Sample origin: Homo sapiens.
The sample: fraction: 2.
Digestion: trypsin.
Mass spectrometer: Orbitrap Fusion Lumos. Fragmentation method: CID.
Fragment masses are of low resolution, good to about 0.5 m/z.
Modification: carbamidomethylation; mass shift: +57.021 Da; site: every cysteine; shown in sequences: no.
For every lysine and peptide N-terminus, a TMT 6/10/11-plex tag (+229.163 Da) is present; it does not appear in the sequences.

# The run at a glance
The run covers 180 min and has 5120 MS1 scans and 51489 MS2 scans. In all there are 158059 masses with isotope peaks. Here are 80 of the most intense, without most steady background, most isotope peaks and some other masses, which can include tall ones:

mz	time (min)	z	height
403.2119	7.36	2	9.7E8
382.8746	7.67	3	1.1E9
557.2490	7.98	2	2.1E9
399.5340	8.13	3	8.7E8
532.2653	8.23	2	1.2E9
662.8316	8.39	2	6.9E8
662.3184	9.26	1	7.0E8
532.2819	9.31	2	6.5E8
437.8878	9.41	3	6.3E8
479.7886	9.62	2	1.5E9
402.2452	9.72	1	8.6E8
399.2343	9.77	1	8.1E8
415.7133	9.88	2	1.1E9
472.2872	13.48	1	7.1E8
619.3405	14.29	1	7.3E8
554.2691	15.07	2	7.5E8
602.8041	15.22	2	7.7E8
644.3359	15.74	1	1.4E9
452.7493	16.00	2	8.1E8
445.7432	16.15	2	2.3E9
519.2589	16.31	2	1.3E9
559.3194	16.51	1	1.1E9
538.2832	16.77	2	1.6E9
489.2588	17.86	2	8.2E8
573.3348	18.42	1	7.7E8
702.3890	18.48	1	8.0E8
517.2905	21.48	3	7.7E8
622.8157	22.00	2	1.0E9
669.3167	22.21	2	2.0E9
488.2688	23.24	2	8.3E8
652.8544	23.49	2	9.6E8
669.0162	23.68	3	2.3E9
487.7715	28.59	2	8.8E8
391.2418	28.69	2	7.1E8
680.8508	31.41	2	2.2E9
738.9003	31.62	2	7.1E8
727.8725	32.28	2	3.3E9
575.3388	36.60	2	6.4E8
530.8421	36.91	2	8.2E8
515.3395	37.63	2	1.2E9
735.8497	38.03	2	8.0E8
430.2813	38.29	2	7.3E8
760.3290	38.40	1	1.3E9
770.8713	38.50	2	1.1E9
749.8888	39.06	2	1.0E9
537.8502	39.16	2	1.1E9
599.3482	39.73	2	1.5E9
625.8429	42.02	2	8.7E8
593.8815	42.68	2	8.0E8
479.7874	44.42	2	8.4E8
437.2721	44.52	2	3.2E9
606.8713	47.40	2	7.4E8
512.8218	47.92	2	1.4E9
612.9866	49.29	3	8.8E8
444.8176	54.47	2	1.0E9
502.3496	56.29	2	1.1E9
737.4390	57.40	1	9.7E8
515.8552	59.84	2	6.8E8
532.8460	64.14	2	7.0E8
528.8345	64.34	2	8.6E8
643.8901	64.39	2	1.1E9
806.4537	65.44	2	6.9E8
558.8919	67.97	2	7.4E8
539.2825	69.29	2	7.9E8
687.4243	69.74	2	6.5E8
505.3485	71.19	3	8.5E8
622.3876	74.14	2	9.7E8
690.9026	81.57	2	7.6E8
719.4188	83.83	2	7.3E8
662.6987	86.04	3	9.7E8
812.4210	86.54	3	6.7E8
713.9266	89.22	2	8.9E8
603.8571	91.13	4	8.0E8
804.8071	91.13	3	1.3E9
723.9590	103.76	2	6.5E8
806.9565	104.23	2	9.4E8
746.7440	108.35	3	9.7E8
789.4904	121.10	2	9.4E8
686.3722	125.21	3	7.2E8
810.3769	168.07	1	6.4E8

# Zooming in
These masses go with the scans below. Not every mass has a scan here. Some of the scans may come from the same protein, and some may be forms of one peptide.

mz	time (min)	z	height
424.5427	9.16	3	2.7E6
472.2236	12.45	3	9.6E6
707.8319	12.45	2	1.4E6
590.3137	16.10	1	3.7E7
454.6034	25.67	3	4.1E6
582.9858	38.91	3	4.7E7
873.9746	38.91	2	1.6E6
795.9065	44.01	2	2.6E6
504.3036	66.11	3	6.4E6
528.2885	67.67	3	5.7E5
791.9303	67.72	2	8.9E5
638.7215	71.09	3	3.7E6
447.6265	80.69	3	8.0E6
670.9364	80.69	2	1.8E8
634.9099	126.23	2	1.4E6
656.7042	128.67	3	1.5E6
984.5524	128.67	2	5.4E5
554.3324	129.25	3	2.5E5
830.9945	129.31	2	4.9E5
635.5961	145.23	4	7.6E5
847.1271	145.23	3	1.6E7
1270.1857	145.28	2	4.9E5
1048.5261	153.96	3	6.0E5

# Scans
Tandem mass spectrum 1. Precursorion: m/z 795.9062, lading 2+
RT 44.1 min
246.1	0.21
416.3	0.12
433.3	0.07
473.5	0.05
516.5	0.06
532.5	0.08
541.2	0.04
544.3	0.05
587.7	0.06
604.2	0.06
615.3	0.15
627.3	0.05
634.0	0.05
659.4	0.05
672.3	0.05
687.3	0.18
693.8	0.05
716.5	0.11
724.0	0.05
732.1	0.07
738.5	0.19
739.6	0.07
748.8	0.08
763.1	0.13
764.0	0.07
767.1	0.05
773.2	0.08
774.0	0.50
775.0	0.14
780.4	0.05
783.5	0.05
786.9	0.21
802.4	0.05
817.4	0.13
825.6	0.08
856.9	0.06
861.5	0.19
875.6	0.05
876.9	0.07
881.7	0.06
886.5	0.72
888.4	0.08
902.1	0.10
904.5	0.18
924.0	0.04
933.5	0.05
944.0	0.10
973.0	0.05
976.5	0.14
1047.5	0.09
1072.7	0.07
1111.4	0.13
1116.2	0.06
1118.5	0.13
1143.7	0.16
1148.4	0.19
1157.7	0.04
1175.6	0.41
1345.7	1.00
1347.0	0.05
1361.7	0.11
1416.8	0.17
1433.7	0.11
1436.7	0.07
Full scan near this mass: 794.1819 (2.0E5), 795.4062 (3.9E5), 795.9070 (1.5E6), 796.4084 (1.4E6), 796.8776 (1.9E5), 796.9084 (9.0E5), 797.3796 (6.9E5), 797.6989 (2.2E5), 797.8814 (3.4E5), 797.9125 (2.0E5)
Fragment ions:
ion	m/z
y2 +AR	246.1
y7	687.3
y10 +TTS	976.5
y11 +A	1047.5
y12 +A	1118.5
y13 +G	1175.6
b1 +W	416.3
b3 +GA	544.3
b4 +A	615.3
b5 +T	716.5
b6 +T	817.4
b7 +S	904.5
b9 +PA	1072.7
b10 +A	1143.7
b12 +SD	1345.7
b13 +A	1416.8
b7-H2O	886.5
a3	516.5
parent-H2O^2+	786.9
Best candidate: WGAATTSPAASDAR
Assignment confidence: almost certain
Source protein: Poly(ADP-ribose) glycohydrolase (PARG, Q86W56)

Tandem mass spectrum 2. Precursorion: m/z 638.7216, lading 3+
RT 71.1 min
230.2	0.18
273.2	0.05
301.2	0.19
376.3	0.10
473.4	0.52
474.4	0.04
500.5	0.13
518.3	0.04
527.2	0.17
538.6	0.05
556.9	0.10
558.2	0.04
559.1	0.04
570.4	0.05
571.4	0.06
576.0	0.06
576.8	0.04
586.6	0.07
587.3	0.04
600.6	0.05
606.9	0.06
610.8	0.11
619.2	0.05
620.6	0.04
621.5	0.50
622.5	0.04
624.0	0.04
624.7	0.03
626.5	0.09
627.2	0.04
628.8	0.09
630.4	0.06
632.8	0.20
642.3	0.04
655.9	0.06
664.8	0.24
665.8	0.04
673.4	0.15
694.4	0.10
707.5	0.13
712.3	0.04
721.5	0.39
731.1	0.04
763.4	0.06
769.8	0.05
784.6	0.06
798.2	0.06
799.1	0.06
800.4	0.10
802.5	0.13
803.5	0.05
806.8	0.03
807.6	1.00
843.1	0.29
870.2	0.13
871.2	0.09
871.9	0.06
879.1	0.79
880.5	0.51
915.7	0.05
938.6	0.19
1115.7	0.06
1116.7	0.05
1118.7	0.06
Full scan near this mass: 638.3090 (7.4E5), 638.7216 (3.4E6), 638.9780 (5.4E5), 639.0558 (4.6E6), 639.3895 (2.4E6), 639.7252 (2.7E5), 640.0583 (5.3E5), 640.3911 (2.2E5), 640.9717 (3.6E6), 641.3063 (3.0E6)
Fragment ions:
ion	m/z
y1 +K	376.3
y2 +P	473.4
y3 +L	586.6
y4 +S	673.4
y5 +E	802.5
y6 +I	915.7
y8^2+ +DK	694.4
y10^2+ +PE	807.6
b1 +A	301.2
b3 +PE	527.2
b4 +D	642.3
b5^2+ +K	500.5
b6^2+ +I	556.9
b7^2+ +E	621.5
b8^2+ +S	664.8
b9^2+ +L	721.5
a1	273.2
parent-H2O^3+	632.8
y2 M+1	474.4
y5 M+1	803.5
Best candidate: APEDKIESLPK
Assignment confidence: almost certain
Source protein: Very large A-kinase anchor protein (CRYBG3, Q68DQ2)

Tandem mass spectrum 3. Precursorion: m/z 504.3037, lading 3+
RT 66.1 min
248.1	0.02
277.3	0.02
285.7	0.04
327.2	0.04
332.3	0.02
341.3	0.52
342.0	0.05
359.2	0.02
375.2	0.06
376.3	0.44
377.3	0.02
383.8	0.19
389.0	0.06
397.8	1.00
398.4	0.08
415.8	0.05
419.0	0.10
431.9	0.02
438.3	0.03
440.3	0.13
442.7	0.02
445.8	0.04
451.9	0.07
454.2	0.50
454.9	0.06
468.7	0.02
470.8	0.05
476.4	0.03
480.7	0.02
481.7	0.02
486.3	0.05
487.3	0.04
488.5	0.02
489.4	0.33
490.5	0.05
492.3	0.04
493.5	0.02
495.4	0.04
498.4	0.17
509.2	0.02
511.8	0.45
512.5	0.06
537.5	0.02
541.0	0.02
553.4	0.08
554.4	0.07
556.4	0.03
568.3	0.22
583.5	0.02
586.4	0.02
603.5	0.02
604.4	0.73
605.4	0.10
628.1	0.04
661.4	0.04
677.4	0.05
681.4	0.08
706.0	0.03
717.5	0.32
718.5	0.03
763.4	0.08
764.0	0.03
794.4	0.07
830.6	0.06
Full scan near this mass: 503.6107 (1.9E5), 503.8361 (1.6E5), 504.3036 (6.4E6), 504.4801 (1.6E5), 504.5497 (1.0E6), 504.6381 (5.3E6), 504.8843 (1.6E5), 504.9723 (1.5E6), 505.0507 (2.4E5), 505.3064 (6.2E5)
Fragment ions:
ion	m/z
y1 +K	376.3
y2 +L	489.4
y3 +D	604.4
y4 +L	717.5
y5 +L	830.6
y5^2+	415.8
y7^2+ +DQ	537.5
b2 +AH	438.3
b3 +D	553.4
b4 +Q	681.4
b4^2+	341.3
b5 +L	794.4
b5^2+	397.8
b6^2+ +L	454.2
b7^2+ +D	511.8
b8^2+ +L	568.3
parent-H2O^3+	498.4
y1 M+1	377.3
y2 M+1	490.5
y3 M+1	605.4
y4 M+1	718.5
Best candidate: AHDQLLDLK
Assignment confidence: almost certain
Source protein: Very large A-kinase anchor protein (CRYBG3, Q68DQ2)

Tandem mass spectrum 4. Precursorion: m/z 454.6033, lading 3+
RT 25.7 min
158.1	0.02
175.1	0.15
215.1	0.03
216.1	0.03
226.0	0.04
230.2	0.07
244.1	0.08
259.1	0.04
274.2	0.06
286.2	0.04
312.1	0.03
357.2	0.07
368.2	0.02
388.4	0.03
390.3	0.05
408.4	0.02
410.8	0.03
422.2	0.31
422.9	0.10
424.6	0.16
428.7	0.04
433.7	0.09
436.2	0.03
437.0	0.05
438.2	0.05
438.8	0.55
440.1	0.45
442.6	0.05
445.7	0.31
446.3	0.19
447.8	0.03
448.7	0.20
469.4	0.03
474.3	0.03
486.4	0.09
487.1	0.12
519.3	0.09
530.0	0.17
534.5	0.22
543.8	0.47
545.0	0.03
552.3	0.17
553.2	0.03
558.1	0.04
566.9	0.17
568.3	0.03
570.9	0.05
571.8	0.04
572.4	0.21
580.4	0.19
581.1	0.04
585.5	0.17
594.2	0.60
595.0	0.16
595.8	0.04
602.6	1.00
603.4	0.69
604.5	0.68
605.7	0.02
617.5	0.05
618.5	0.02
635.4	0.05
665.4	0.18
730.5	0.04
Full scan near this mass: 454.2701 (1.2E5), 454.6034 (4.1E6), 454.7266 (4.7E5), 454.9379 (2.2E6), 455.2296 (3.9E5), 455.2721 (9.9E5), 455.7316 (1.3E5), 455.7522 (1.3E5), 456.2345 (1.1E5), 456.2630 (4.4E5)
Fragment ions:
ion	m/z
y1 +R	175.1
y4 +PLT	486.4
y4^2+	244.1
y5^2+ +K	422.2
b1 +C	390.3
b2 +E	519.3
b3^2+ +K	438.8
b5^2+ +PL	543.8
b6^2+ +T	594.2
b6-H2O^2+	585.5
y6^2+ or b4^2+	487.1
parent-H2O^3+	448.7
Best candidate: CEKPLTR
Assignment confidence: highly likely
Source protein: Poly(ADP-ribose) glycohydrolase (PARG, Q86W56)

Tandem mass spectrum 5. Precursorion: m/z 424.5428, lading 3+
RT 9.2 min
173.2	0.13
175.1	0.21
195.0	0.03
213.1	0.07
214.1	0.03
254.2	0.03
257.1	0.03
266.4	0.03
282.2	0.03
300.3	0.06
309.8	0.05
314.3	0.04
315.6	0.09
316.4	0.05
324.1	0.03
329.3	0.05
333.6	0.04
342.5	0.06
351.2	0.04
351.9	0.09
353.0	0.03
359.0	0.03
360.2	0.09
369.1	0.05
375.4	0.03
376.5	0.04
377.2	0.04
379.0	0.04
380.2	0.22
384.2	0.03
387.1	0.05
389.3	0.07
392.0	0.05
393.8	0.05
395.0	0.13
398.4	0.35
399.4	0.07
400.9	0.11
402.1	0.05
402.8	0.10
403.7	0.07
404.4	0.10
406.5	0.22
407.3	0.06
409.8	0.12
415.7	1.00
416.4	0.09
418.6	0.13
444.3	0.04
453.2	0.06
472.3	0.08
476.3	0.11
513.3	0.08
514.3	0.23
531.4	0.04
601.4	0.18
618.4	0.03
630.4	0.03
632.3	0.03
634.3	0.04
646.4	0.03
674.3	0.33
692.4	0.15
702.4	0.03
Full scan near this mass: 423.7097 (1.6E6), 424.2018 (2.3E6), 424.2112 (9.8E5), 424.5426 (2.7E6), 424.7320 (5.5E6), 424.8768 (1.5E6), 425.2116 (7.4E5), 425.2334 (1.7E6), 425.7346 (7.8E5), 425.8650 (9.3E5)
Fragment ions: no assignments
Best candidate: unidentified

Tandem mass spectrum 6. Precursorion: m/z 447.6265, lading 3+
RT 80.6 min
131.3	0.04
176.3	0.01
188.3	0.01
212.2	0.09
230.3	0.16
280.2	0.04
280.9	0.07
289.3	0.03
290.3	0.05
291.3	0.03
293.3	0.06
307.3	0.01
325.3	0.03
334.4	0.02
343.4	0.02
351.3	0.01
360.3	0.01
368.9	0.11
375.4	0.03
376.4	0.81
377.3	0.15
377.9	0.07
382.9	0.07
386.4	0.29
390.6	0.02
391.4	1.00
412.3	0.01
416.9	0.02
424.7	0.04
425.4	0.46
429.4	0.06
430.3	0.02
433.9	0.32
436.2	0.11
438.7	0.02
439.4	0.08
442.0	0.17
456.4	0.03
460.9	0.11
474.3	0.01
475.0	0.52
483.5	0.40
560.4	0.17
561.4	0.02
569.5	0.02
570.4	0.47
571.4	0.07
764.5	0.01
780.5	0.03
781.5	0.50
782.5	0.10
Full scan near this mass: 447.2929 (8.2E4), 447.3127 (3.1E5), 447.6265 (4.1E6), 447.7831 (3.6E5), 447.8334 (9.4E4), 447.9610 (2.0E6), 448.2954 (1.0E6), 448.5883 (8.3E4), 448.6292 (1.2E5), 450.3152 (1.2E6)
Fragment ions:
ion	m/z
y1 +K	376.4
y3 +IA	560.4
y3^2+	280.9
y5^2+ +PN	386.4
b1 +L	343.4
b2 +L	456.4
b3 +N	570.4
b5 +PN	781.5
b5^2+	391.4
b7^2+ +IA	483.5
y2-H2O	429.4
b4-H2O^2+	325.3
parent-H2O^3+	442.0
y1 M+1	377.3
y2-H2O M+1	430.3
y3 M+1	561.4
b3 M+1	571.4
b5 M+1	782.5
Best candidate: LLNPNIAK
Assignment confidence: highly likely
Source protein: Uridine phosphorylase 1 (UPP1, Q16831)

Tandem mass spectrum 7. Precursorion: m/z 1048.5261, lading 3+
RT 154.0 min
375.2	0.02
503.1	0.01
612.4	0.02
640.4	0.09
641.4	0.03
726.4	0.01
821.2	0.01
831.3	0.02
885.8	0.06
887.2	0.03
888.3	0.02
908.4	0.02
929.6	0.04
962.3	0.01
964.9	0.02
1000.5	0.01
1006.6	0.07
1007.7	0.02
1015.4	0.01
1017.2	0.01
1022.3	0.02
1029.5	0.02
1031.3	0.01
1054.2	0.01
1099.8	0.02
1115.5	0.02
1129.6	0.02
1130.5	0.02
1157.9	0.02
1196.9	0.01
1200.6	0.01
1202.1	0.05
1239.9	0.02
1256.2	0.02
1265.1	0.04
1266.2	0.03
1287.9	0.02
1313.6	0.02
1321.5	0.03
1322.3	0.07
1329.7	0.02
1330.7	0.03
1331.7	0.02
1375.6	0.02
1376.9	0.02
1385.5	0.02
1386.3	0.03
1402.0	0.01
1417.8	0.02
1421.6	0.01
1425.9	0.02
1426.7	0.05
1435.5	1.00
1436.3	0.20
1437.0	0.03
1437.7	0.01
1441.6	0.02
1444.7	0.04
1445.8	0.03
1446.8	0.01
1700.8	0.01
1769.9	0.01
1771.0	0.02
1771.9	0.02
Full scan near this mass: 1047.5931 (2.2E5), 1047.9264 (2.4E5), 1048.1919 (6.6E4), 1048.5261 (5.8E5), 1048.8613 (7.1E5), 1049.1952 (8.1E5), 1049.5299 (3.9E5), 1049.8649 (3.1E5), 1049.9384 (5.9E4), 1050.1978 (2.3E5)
Fragment ions:
ion	m/z
y10	1115.5
b4	640.4
b10	1329.7
b11 +D	1444.7
b14 +PDI	1769.9
b19^2+	1129.6
b22^2+ +GDV	1265.1
b11-H2O	1426.7
b25-H2O^2+	1425.9
b4 M+1	641.4
b11 M+1	1445.8
Best candidate: ITPVPFNTTEDPDISTADLGDVLQVPC
Assignment confidence: highly likely
Source protein: Intermembrane lipid transfer protein VPS13B (VPS13B, Q7Z7G8)

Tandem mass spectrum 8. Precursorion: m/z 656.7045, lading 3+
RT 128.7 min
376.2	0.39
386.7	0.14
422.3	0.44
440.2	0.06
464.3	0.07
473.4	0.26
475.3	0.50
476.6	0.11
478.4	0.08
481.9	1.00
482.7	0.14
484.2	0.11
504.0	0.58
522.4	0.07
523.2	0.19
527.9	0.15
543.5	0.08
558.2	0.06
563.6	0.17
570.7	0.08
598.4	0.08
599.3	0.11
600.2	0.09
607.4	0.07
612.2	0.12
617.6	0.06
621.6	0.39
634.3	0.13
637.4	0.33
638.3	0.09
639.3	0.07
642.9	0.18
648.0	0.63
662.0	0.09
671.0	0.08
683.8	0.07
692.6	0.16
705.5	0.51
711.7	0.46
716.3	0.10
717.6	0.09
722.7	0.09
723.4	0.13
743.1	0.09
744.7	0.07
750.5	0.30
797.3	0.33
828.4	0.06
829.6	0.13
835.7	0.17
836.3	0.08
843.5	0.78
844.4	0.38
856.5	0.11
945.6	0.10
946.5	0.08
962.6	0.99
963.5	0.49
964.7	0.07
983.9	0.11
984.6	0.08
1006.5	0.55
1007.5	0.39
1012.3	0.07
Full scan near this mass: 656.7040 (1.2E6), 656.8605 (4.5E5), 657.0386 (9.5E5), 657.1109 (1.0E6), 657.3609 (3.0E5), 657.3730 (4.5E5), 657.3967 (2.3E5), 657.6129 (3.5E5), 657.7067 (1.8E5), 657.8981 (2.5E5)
Fragment ions:
ion	m/z
y1 +K	376.2
y2 +F	523.2
y3 +N	637.4
y4 +I	750.5
y6 +PD	962.6
y6^2+	481.9
y7^2+ +Y	563.6
y8^2+ +A	599.3
b6	843.5
b6^2+	422.3
b7 +Y	1006.5
b7^2+	504.0
b11^2+	723.4
b8-H2O^2+	543.5
y3 M+1	638.3
b6 M+1	844.4
y6 M+1	963.5
b7 M+1	1007.5
Best candidate: SGVWLAYPDINFK
Assignment confidence: almost certain
Source protein: Very large A-kinase anchor protein (CRYBG3, Q68DQ2)

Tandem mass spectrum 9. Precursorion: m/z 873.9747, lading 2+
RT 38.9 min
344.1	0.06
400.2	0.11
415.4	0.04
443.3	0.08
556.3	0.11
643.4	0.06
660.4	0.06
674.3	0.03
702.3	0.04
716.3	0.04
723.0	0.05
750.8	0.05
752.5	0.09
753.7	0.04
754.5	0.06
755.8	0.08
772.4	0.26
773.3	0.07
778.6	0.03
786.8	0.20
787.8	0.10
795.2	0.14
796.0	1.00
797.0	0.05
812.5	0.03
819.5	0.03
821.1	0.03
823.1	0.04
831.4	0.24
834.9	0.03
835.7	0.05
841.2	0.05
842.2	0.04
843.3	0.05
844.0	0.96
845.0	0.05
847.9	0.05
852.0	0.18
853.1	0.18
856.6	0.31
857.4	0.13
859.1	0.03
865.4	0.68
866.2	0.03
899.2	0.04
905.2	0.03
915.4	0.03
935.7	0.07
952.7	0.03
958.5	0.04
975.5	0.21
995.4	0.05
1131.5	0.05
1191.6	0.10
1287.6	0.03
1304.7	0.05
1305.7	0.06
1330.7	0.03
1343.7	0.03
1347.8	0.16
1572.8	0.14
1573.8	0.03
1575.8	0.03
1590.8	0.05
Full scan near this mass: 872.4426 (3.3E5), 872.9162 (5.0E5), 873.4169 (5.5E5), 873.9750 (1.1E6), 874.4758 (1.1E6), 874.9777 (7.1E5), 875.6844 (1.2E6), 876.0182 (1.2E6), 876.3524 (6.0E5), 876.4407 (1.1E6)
Fragment ions:
ion	m/z
y3 +PQR	400.2
y6 +QQR	812.5
y7 +Y	975.5
y10 +LSE	1304.7
b1 +N	344.1
b2 +V	443.3
b4 +LS	643.4
b5 +E	772.4
b6 +Y	935.7
b9 +QQR	1347.8
b11 +PQ	1572.8
y7-NH3	958.5
y10-NH3	1287.6
b5-H2O	754.5
b9-NH3	1330.7
a2	415.4
y4 or b3	556.3
b8 or y9	1191.6
parent-H2O^2+	865.4
b5 M+1	773.3
b11 M+1	1573.8
Best candidate: NVLSEYQQRPQR
Assignment confidence: almost certain
Source protein: Uridine phosphorylase 1 (UPP1, Q16831)

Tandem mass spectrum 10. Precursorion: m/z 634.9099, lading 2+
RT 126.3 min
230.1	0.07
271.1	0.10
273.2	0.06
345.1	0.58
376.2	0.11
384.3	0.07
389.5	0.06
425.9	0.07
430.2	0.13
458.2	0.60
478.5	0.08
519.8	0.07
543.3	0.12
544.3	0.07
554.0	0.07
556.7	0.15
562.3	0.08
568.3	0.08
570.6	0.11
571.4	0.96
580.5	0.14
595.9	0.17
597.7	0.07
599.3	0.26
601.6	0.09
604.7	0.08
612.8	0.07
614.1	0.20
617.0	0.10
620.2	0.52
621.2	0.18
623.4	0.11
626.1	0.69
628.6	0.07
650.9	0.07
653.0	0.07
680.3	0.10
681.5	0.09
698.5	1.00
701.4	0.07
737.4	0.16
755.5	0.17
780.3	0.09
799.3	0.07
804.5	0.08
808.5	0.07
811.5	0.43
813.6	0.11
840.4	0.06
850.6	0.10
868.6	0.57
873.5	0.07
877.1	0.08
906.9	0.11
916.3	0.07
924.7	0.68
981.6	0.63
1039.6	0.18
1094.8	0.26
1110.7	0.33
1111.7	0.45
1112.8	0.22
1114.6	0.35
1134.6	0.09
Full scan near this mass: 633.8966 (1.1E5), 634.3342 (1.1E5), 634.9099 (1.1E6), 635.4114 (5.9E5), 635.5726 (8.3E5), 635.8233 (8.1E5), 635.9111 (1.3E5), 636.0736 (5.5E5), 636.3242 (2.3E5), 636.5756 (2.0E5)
Fragment ions:
ion	m/z
y5	601.6
y6 +P	698.5
y7 +L	811.5
y8 +L	924.7
b1 +D	345.1
b2 +L	458.2
b3 +L	571.4
b5 +PS	755.5
b6 +L	868.6
b7 +L	981.6
b8 +L	1094.8
y2-NH3	271.1
y3-NH3	384.3
b5-H2O	737.4
b6-H2O	850.6
a2	430.2
a3	543.3
parent-H2O^2+	626.1
Best candidate: DLLPSLLLR
Assignment confidence: almost certain
Source protein: Intermembrane lipid transfer protein VPS13B (VPS13B, Q7Z7G8)

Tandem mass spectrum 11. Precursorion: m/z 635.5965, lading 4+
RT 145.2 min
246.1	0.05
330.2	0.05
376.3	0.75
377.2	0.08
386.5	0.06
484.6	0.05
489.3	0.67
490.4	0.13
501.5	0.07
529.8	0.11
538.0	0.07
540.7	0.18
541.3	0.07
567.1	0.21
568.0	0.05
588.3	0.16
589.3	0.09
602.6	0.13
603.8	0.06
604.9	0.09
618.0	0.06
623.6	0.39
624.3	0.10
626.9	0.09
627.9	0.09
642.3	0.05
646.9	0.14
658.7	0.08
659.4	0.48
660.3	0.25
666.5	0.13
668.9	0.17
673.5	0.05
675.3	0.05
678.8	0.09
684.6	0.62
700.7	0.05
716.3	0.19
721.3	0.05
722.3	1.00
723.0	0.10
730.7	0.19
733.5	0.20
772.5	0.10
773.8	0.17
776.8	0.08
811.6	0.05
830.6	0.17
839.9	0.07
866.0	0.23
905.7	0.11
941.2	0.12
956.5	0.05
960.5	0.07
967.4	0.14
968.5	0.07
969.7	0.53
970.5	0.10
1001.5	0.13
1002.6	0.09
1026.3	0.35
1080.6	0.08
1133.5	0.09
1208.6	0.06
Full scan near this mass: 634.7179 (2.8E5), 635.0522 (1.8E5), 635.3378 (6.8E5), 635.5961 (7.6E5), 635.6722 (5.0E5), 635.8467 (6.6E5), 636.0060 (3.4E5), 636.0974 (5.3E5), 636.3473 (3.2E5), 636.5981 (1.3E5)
Fragment ions:
ion	m/z
y1 +K	376.3
y2 +L	489.3
y4 +GI	659.4
y4^2+	330.2
y9^2+	538.0
y11^2+ +QE	666.5
b5	967.4
b6 +L	1080.6
b7 +Q	1208.6
b7^2+	604.9
b8^2+ +Q	668.9
b9^2+ +E	733.5
b10^2+ +S	776.8
b13^2+ +SGI	905.7
b14^2+ +A	941.2
b15^2+ +G	969.7
b16^2+ +I	1026.3
y4-NH3	642.3
b11-H2O^2+	811.6
b12-H2O^2+	839.9
b15-H2O^2+	960.5
y10^2+ or y3	602.6
y12^2+ or y5	730.7
y1 M+1	377.2
y2 M+1	490.4
y4 M+1	660.3
b5 M+1	968.5
Best candidate: LWYCDLQQESSGIAGILK
Assignment confidence: almost certain
Source protein: Prolyl endopeptidase (PREP, P48147)

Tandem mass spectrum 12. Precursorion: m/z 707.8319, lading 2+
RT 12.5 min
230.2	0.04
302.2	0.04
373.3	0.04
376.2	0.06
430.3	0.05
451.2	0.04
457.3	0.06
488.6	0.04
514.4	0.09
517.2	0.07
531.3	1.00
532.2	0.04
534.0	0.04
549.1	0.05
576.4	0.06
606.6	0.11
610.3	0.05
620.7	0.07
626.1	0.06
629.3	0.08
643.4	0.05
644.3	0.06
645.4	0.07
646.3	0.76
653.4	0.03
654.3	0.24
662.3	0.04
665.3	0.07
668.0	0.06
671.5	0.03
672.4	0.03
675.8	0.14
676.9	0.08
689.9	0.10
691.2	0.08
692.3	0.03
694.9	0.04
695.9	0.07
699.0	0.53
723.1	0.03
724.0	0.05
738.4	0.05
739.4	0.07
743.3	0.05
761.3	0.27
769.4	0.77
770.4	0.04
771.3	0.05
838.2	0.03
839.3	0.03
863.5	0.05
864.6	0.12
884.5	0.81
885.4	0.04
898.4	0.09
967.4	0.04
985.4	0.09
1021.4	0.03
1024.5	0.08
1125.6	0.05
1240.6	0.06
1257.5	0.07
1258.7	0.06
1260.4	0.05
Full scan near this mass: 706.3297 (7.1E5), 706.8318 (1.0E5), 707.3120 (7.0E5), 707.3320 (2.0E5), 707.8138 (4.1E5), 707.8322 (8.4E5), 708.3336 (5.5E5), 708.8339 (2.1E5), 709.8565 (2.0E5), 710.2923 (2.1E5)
Fragment ions:
ion	m/z
y4	531.3
y5 +D	646.3
y6 +N[+0.9840]	761.3
y7 +H	898.4
y8 +S	985.4
b2 +AE	430.3
b3 +S	517.2
b4 +H	654.3
b5 +N[+0.9840]	769.4
b6 +D	884.5
b9 +CPV	1240.6
y5-NH3	629.3
y6-H2O	743.3
y8-H2O	967.4
y4-NH3 or b7-NH3^2+	514.4
parent-H2O^2+	699.0
y4 M+1	532.2
b5 M+1	770.4
b6 M+1	885.4
Best candidate: AESHN[+0.9840]DCPVR
Assignment confidence: almost certain
Source protein: Uridine phosphorylase 1 (UPP1, Q16831)

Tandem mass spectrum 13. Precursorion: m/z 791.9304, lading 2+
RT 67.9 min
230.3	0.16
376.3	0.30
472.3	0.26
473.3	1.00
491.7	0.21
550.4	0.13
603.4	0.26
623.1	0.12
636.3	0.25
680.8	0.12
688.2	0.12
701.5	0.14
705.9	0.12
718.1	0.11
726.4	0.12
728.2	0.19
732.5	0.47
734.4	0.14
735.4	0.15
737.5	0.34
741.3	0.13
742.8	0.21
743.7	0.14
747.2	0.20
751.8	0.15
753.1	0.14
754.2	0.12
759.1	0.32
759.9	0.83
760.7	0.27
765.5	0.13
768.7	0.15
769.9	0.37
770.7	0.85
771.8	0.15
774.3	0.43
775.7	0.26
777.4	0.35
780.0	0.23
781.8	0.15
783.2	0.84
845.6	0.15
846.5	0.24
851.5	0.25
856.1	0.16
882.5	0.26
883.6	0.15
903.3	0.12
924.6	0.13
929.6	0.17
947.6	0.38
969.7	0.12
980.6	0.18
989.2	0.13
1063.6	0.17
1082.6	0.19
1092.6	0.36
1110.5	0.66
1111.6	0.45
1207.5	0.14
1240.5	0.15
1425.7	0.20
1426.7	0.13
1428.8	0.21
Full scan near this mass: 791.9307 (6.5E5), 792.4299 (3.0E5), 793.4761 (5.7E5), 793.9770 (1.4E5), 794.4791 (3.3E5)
Fragment ions:
ion	m/z
y1 +K	376.3
y2 +P	473.3
y3 +Y	636.3
y4 +T	737.5
y5 +N	851.5
y6 +E	980.6
y7 +M	1111.6
y8 +E	1240.5
b2 +LE	472.3
b3 +M	603.4
b4 +E	732.5
b5 +N	846.5
b6 +T	947.6
b7 +Y	1110.5
b8 +P	1207.5
b6-H2O	929.6
b7-H2O	1092.6
a7	1082.6
parent-H2O^2+	783.2
Best candidate: LEMENTYPK
Assignment confidence: almost certain
Source protein: Very large A-kinase anchor protein (CRYBG3, Q68DQ2)

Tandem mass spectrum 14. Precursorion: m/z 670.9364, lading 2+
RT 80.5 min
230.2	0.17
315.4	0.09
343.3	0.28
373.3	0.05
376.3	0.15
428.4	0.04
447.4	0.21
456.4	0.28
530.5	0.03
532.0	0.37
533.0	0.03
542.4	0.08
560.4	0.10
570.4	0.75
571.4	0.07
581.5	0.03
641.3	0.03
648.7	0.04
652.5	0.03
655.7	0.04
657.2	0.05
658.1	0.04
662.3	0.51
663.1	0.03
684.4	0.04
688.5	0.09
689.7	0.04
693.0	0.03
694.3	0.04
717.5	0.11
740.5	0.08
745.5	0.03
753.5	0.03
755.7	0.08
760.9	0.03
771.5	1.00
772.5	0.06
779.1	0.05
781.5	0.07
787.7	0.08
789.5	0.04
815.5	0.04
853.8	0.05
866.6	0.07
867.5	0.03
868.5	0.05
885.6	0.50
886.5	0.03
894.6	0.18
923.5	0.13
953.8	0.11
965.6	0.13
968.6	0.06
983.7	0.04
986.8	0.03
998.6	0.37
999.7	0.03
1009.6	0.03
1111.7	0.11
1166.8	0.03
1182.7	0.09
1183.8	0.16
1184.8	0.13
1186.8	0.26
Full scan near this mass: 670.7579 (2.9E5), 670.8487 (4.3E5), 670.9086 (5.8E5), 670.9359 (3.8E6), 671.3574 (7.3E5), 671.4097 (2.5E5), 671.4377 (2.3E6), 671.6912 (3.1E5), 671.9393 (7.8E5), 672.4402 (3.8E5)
Same neutral mass as scan 6, in a different charge state and at about the same time. Recurring here: that scan's b1, b2, b3, b5, y1 and y3.
Fragment ions:
ion	m/z
y1 +K	376.3
y2 +A	447.4
y3 +I	560.4
y5 +PN	771.5
y6 +N	885.6
y7 +L	998.6
b1 +L	343.3
b2 +L	456.4
b3 +N	570.4
b5 +PN	781.5
b6 +I	894.6
b7 +A	965.6
y6-NH3	868.5
a1	315.4
a2	428.4
a6	866.6
a3 or y3-H2O	542.4
parent-H2O^2+	662.3
b3 M+1	571.4
y5 M+1	772.5
y6 M+1	886.5
y7 M+1	999.7
Best candidate: LLNPNIAK
Assignment confidence: almost certain
Source protein: Uridine phosphorylase 1 (UPP1, Q16831)

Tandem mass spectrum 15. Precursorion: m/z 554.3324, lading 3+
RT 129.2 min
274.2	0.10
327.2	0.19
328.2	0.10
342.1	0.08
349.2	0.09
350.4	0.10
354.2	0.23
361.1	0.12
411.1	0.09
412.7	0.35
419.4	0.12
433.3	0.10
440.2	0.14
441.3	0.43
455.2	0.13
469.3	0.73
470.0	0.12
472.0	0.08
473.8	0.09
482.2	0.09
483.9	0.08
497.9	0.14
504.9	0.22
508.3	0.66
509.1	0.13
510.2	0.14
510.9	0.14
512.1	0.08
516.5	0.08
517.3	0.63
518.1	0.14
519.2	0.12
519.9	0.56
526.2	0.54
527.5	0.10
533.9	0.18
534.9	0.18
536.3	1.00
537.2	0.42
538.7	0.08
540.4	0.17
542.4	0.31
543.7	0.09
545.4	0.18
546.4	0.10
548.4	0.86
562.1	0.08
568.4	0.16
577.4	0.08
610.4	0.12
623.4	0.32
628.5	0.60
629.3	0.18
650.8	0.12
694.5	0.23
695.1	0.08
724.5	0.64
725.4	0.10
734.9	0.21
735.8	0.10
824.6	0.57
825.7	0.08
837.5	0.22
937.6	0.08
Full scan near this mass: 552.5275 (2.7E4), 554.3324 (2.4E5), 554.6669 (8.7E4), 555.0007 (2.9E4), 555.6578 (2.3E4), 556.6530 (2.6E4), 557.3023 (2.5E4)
Fragment ions:
ion	m/z
y2 +VR	274.2
y4 +FS	508.3
y5 +D	623.4
y6 +T	724.5
y7 +L	837.5
y7^2+	419.4
y9^2+ +PV	517.3
b4	628.5
b6 +PV	824.6
b6^2+	412.7
b7 +L	937.6
b8^2+ +T	519.9
b9^2+ +D	577.4
b11^2+ +FS	694.5
b8-H2O^2+	510.9
parent-H2O^3+	548.4
y4 M+1	509.1
y6 M+1	725.4
b6 M+1	825.7
Best candidate: AILTPVLTDFSVR
Assignment confidence: almost certain
Source protein: Intermembrane lipid transfer protein VPS13B (VPS13B, Q7Z7G8)

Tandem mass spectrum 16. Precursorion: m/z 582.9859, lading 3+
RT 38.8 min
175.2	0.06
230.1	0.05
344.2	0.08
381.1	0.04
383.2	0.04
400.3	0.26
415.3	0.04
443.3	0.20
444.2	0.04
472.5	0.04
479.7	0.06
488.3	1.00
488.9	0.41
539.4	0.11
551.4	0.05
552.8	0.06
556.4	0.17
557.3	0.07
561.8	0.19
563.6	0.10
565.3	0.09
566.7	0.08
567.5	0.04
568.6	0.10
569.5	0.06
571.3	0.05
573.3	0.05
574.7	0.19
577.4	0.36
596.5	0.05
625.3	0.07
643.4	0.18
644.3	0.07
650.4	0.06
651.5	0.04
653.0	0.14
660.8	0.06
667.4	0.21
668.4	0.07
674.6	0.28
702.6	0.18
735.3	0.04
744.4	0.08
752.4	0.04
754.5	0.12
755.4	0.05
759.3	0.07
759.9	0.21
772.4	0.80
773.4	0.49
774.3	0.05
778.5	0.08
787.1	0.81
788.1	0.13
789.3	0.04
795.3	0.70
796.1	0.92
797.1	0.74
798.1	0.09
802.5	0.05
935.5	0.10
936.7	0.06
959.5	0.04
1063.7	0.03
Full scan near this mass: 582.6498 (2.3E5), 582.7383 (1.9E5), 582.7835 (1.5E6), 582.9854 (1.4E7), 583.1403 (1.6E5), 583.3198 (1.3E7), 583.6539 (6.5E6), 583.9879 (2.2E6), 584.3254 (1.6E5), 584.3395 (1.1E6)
The same neutral mass as scan 9, at another charge and at about the same time. The peaks in common include scan 9's b1, b2, b4, b5, b6 and y3.
Fragment ions:
ion	m/z
y1 +R	175.2
y3 +PQ	400.3
y7^2+	488.3
y8^2+ +E	552.8
y10^2+ +LS	653.0
y11^2+ +V	702.6
b1 +N	344.2
b2 +V	443.3
b4 +LS	643.4
b5 +E	772.4
b6 +Y	935.5
b7 +Q	1063.7
b9^2+ +QR	674.6
b11^2+ +PQ	787.1
y5-NH3	667.4
b4-H2O	625.3
b5-H2O	754.5
a2	415.3
b3-NH3 or y4-NH3	539.4
b3 or y4	556.4
parent-H2O^3+	577.4
b2 M+1	444.2
b4 M+1	644.3
y5-NH3 M+1	668.4
b5 M+1	773.4
b6 M+1	936.7
Best candidate: NVLSEYQQRPQR
Assignment confidence: almost certain
Source protein: Uridine phosphorylase 1 (UPP1, Q16831)

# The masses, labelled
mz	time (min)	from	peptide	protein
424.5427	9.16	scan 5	not assigned	-
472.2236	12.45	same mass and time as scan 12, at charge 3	AESHN[+0.9840]DCPVR	UPP1
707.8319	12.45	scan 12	AESHN[+0.9840]DCPVR	UPP1
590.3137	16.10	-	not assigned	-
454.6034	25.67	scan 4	CEKPLTR	PARG
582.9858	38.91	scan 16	NVLSEYQQRPQR	UPP1
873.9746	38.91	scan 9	NVLSEYQQRPQR	UPP1
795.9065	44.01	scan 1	WGAATTSPAASDAR	PARG
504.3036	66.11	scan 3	AHDQLLDLK	CRYBG3
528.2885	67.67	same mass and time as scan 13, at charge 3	LEMENTYPK	CRYBG3
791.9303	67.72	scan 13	LEMENTYPK	CRYBG3
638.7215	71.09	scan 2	APEDKIESLPK	CRYBG3
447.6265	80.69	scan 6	LLNPNIAK	UPP1
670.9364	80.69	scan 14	LLNPNIAK	UPP1
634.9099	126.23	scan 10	DLLPSLLLR	VPS13B
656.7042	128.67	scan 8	SGVWLAYPDINFK	CRYBG3
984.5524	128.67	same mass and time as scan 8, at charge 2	SGVWLAYPDINFK	CRYBG3
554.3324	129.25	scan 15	AILTPVLTDFSVR	VPS13B
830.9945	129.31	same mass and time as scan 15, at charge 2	AILTPVLTDFSVR	VPS13B
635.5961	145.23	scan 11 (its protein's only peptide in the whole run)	LWYCDLQQESSGIAGILK	PREP (rests on one peptide)
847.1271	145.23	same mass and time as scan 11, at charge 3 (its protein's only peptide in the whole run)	LWYCDLQQESSGIAGILK	PREP (rests on one peptide)
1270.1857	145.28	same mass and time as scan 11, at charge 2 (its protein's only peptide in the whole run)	LWYCDLQQESSGIAGILK	PREP (rests on one peptide)
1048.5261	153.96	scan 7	ITPVPFNTTEDPDISTADLGDVLQVPC	VPS13B

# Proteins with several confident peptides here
- Scans 1 and 4: 2 peptides of Poly(ADP-ribose) glycohydrolase (PARG, Q86W56). These scans cover residues 16-29 and 711-717 of its 976 residues.
- Scans 2, 3, 8 and 13: 4 peptides of Very large A-kinase anchor protein (CRYBG3, Q68DQ2). These scans cover residues 547-557, 1185-1193, 1736-1744 and 2428-2440 of its 2970 residues.
- Scans 6, 9, 12, 14 and 16: 3 peptides of Uridine phosphorylase 1 (UPP1, Q16831). These scans cover residues 11-28 and 286-297 of its 310 residues.
- Scans 7, 10 and 15: 3 peptides of Intermembrane lipid transfer protein VPS13B (VPS13B, Q7Z7G8). These scans cover residues 1684-1696, 2352-2378 and 3308-3316 of its 4022 residues.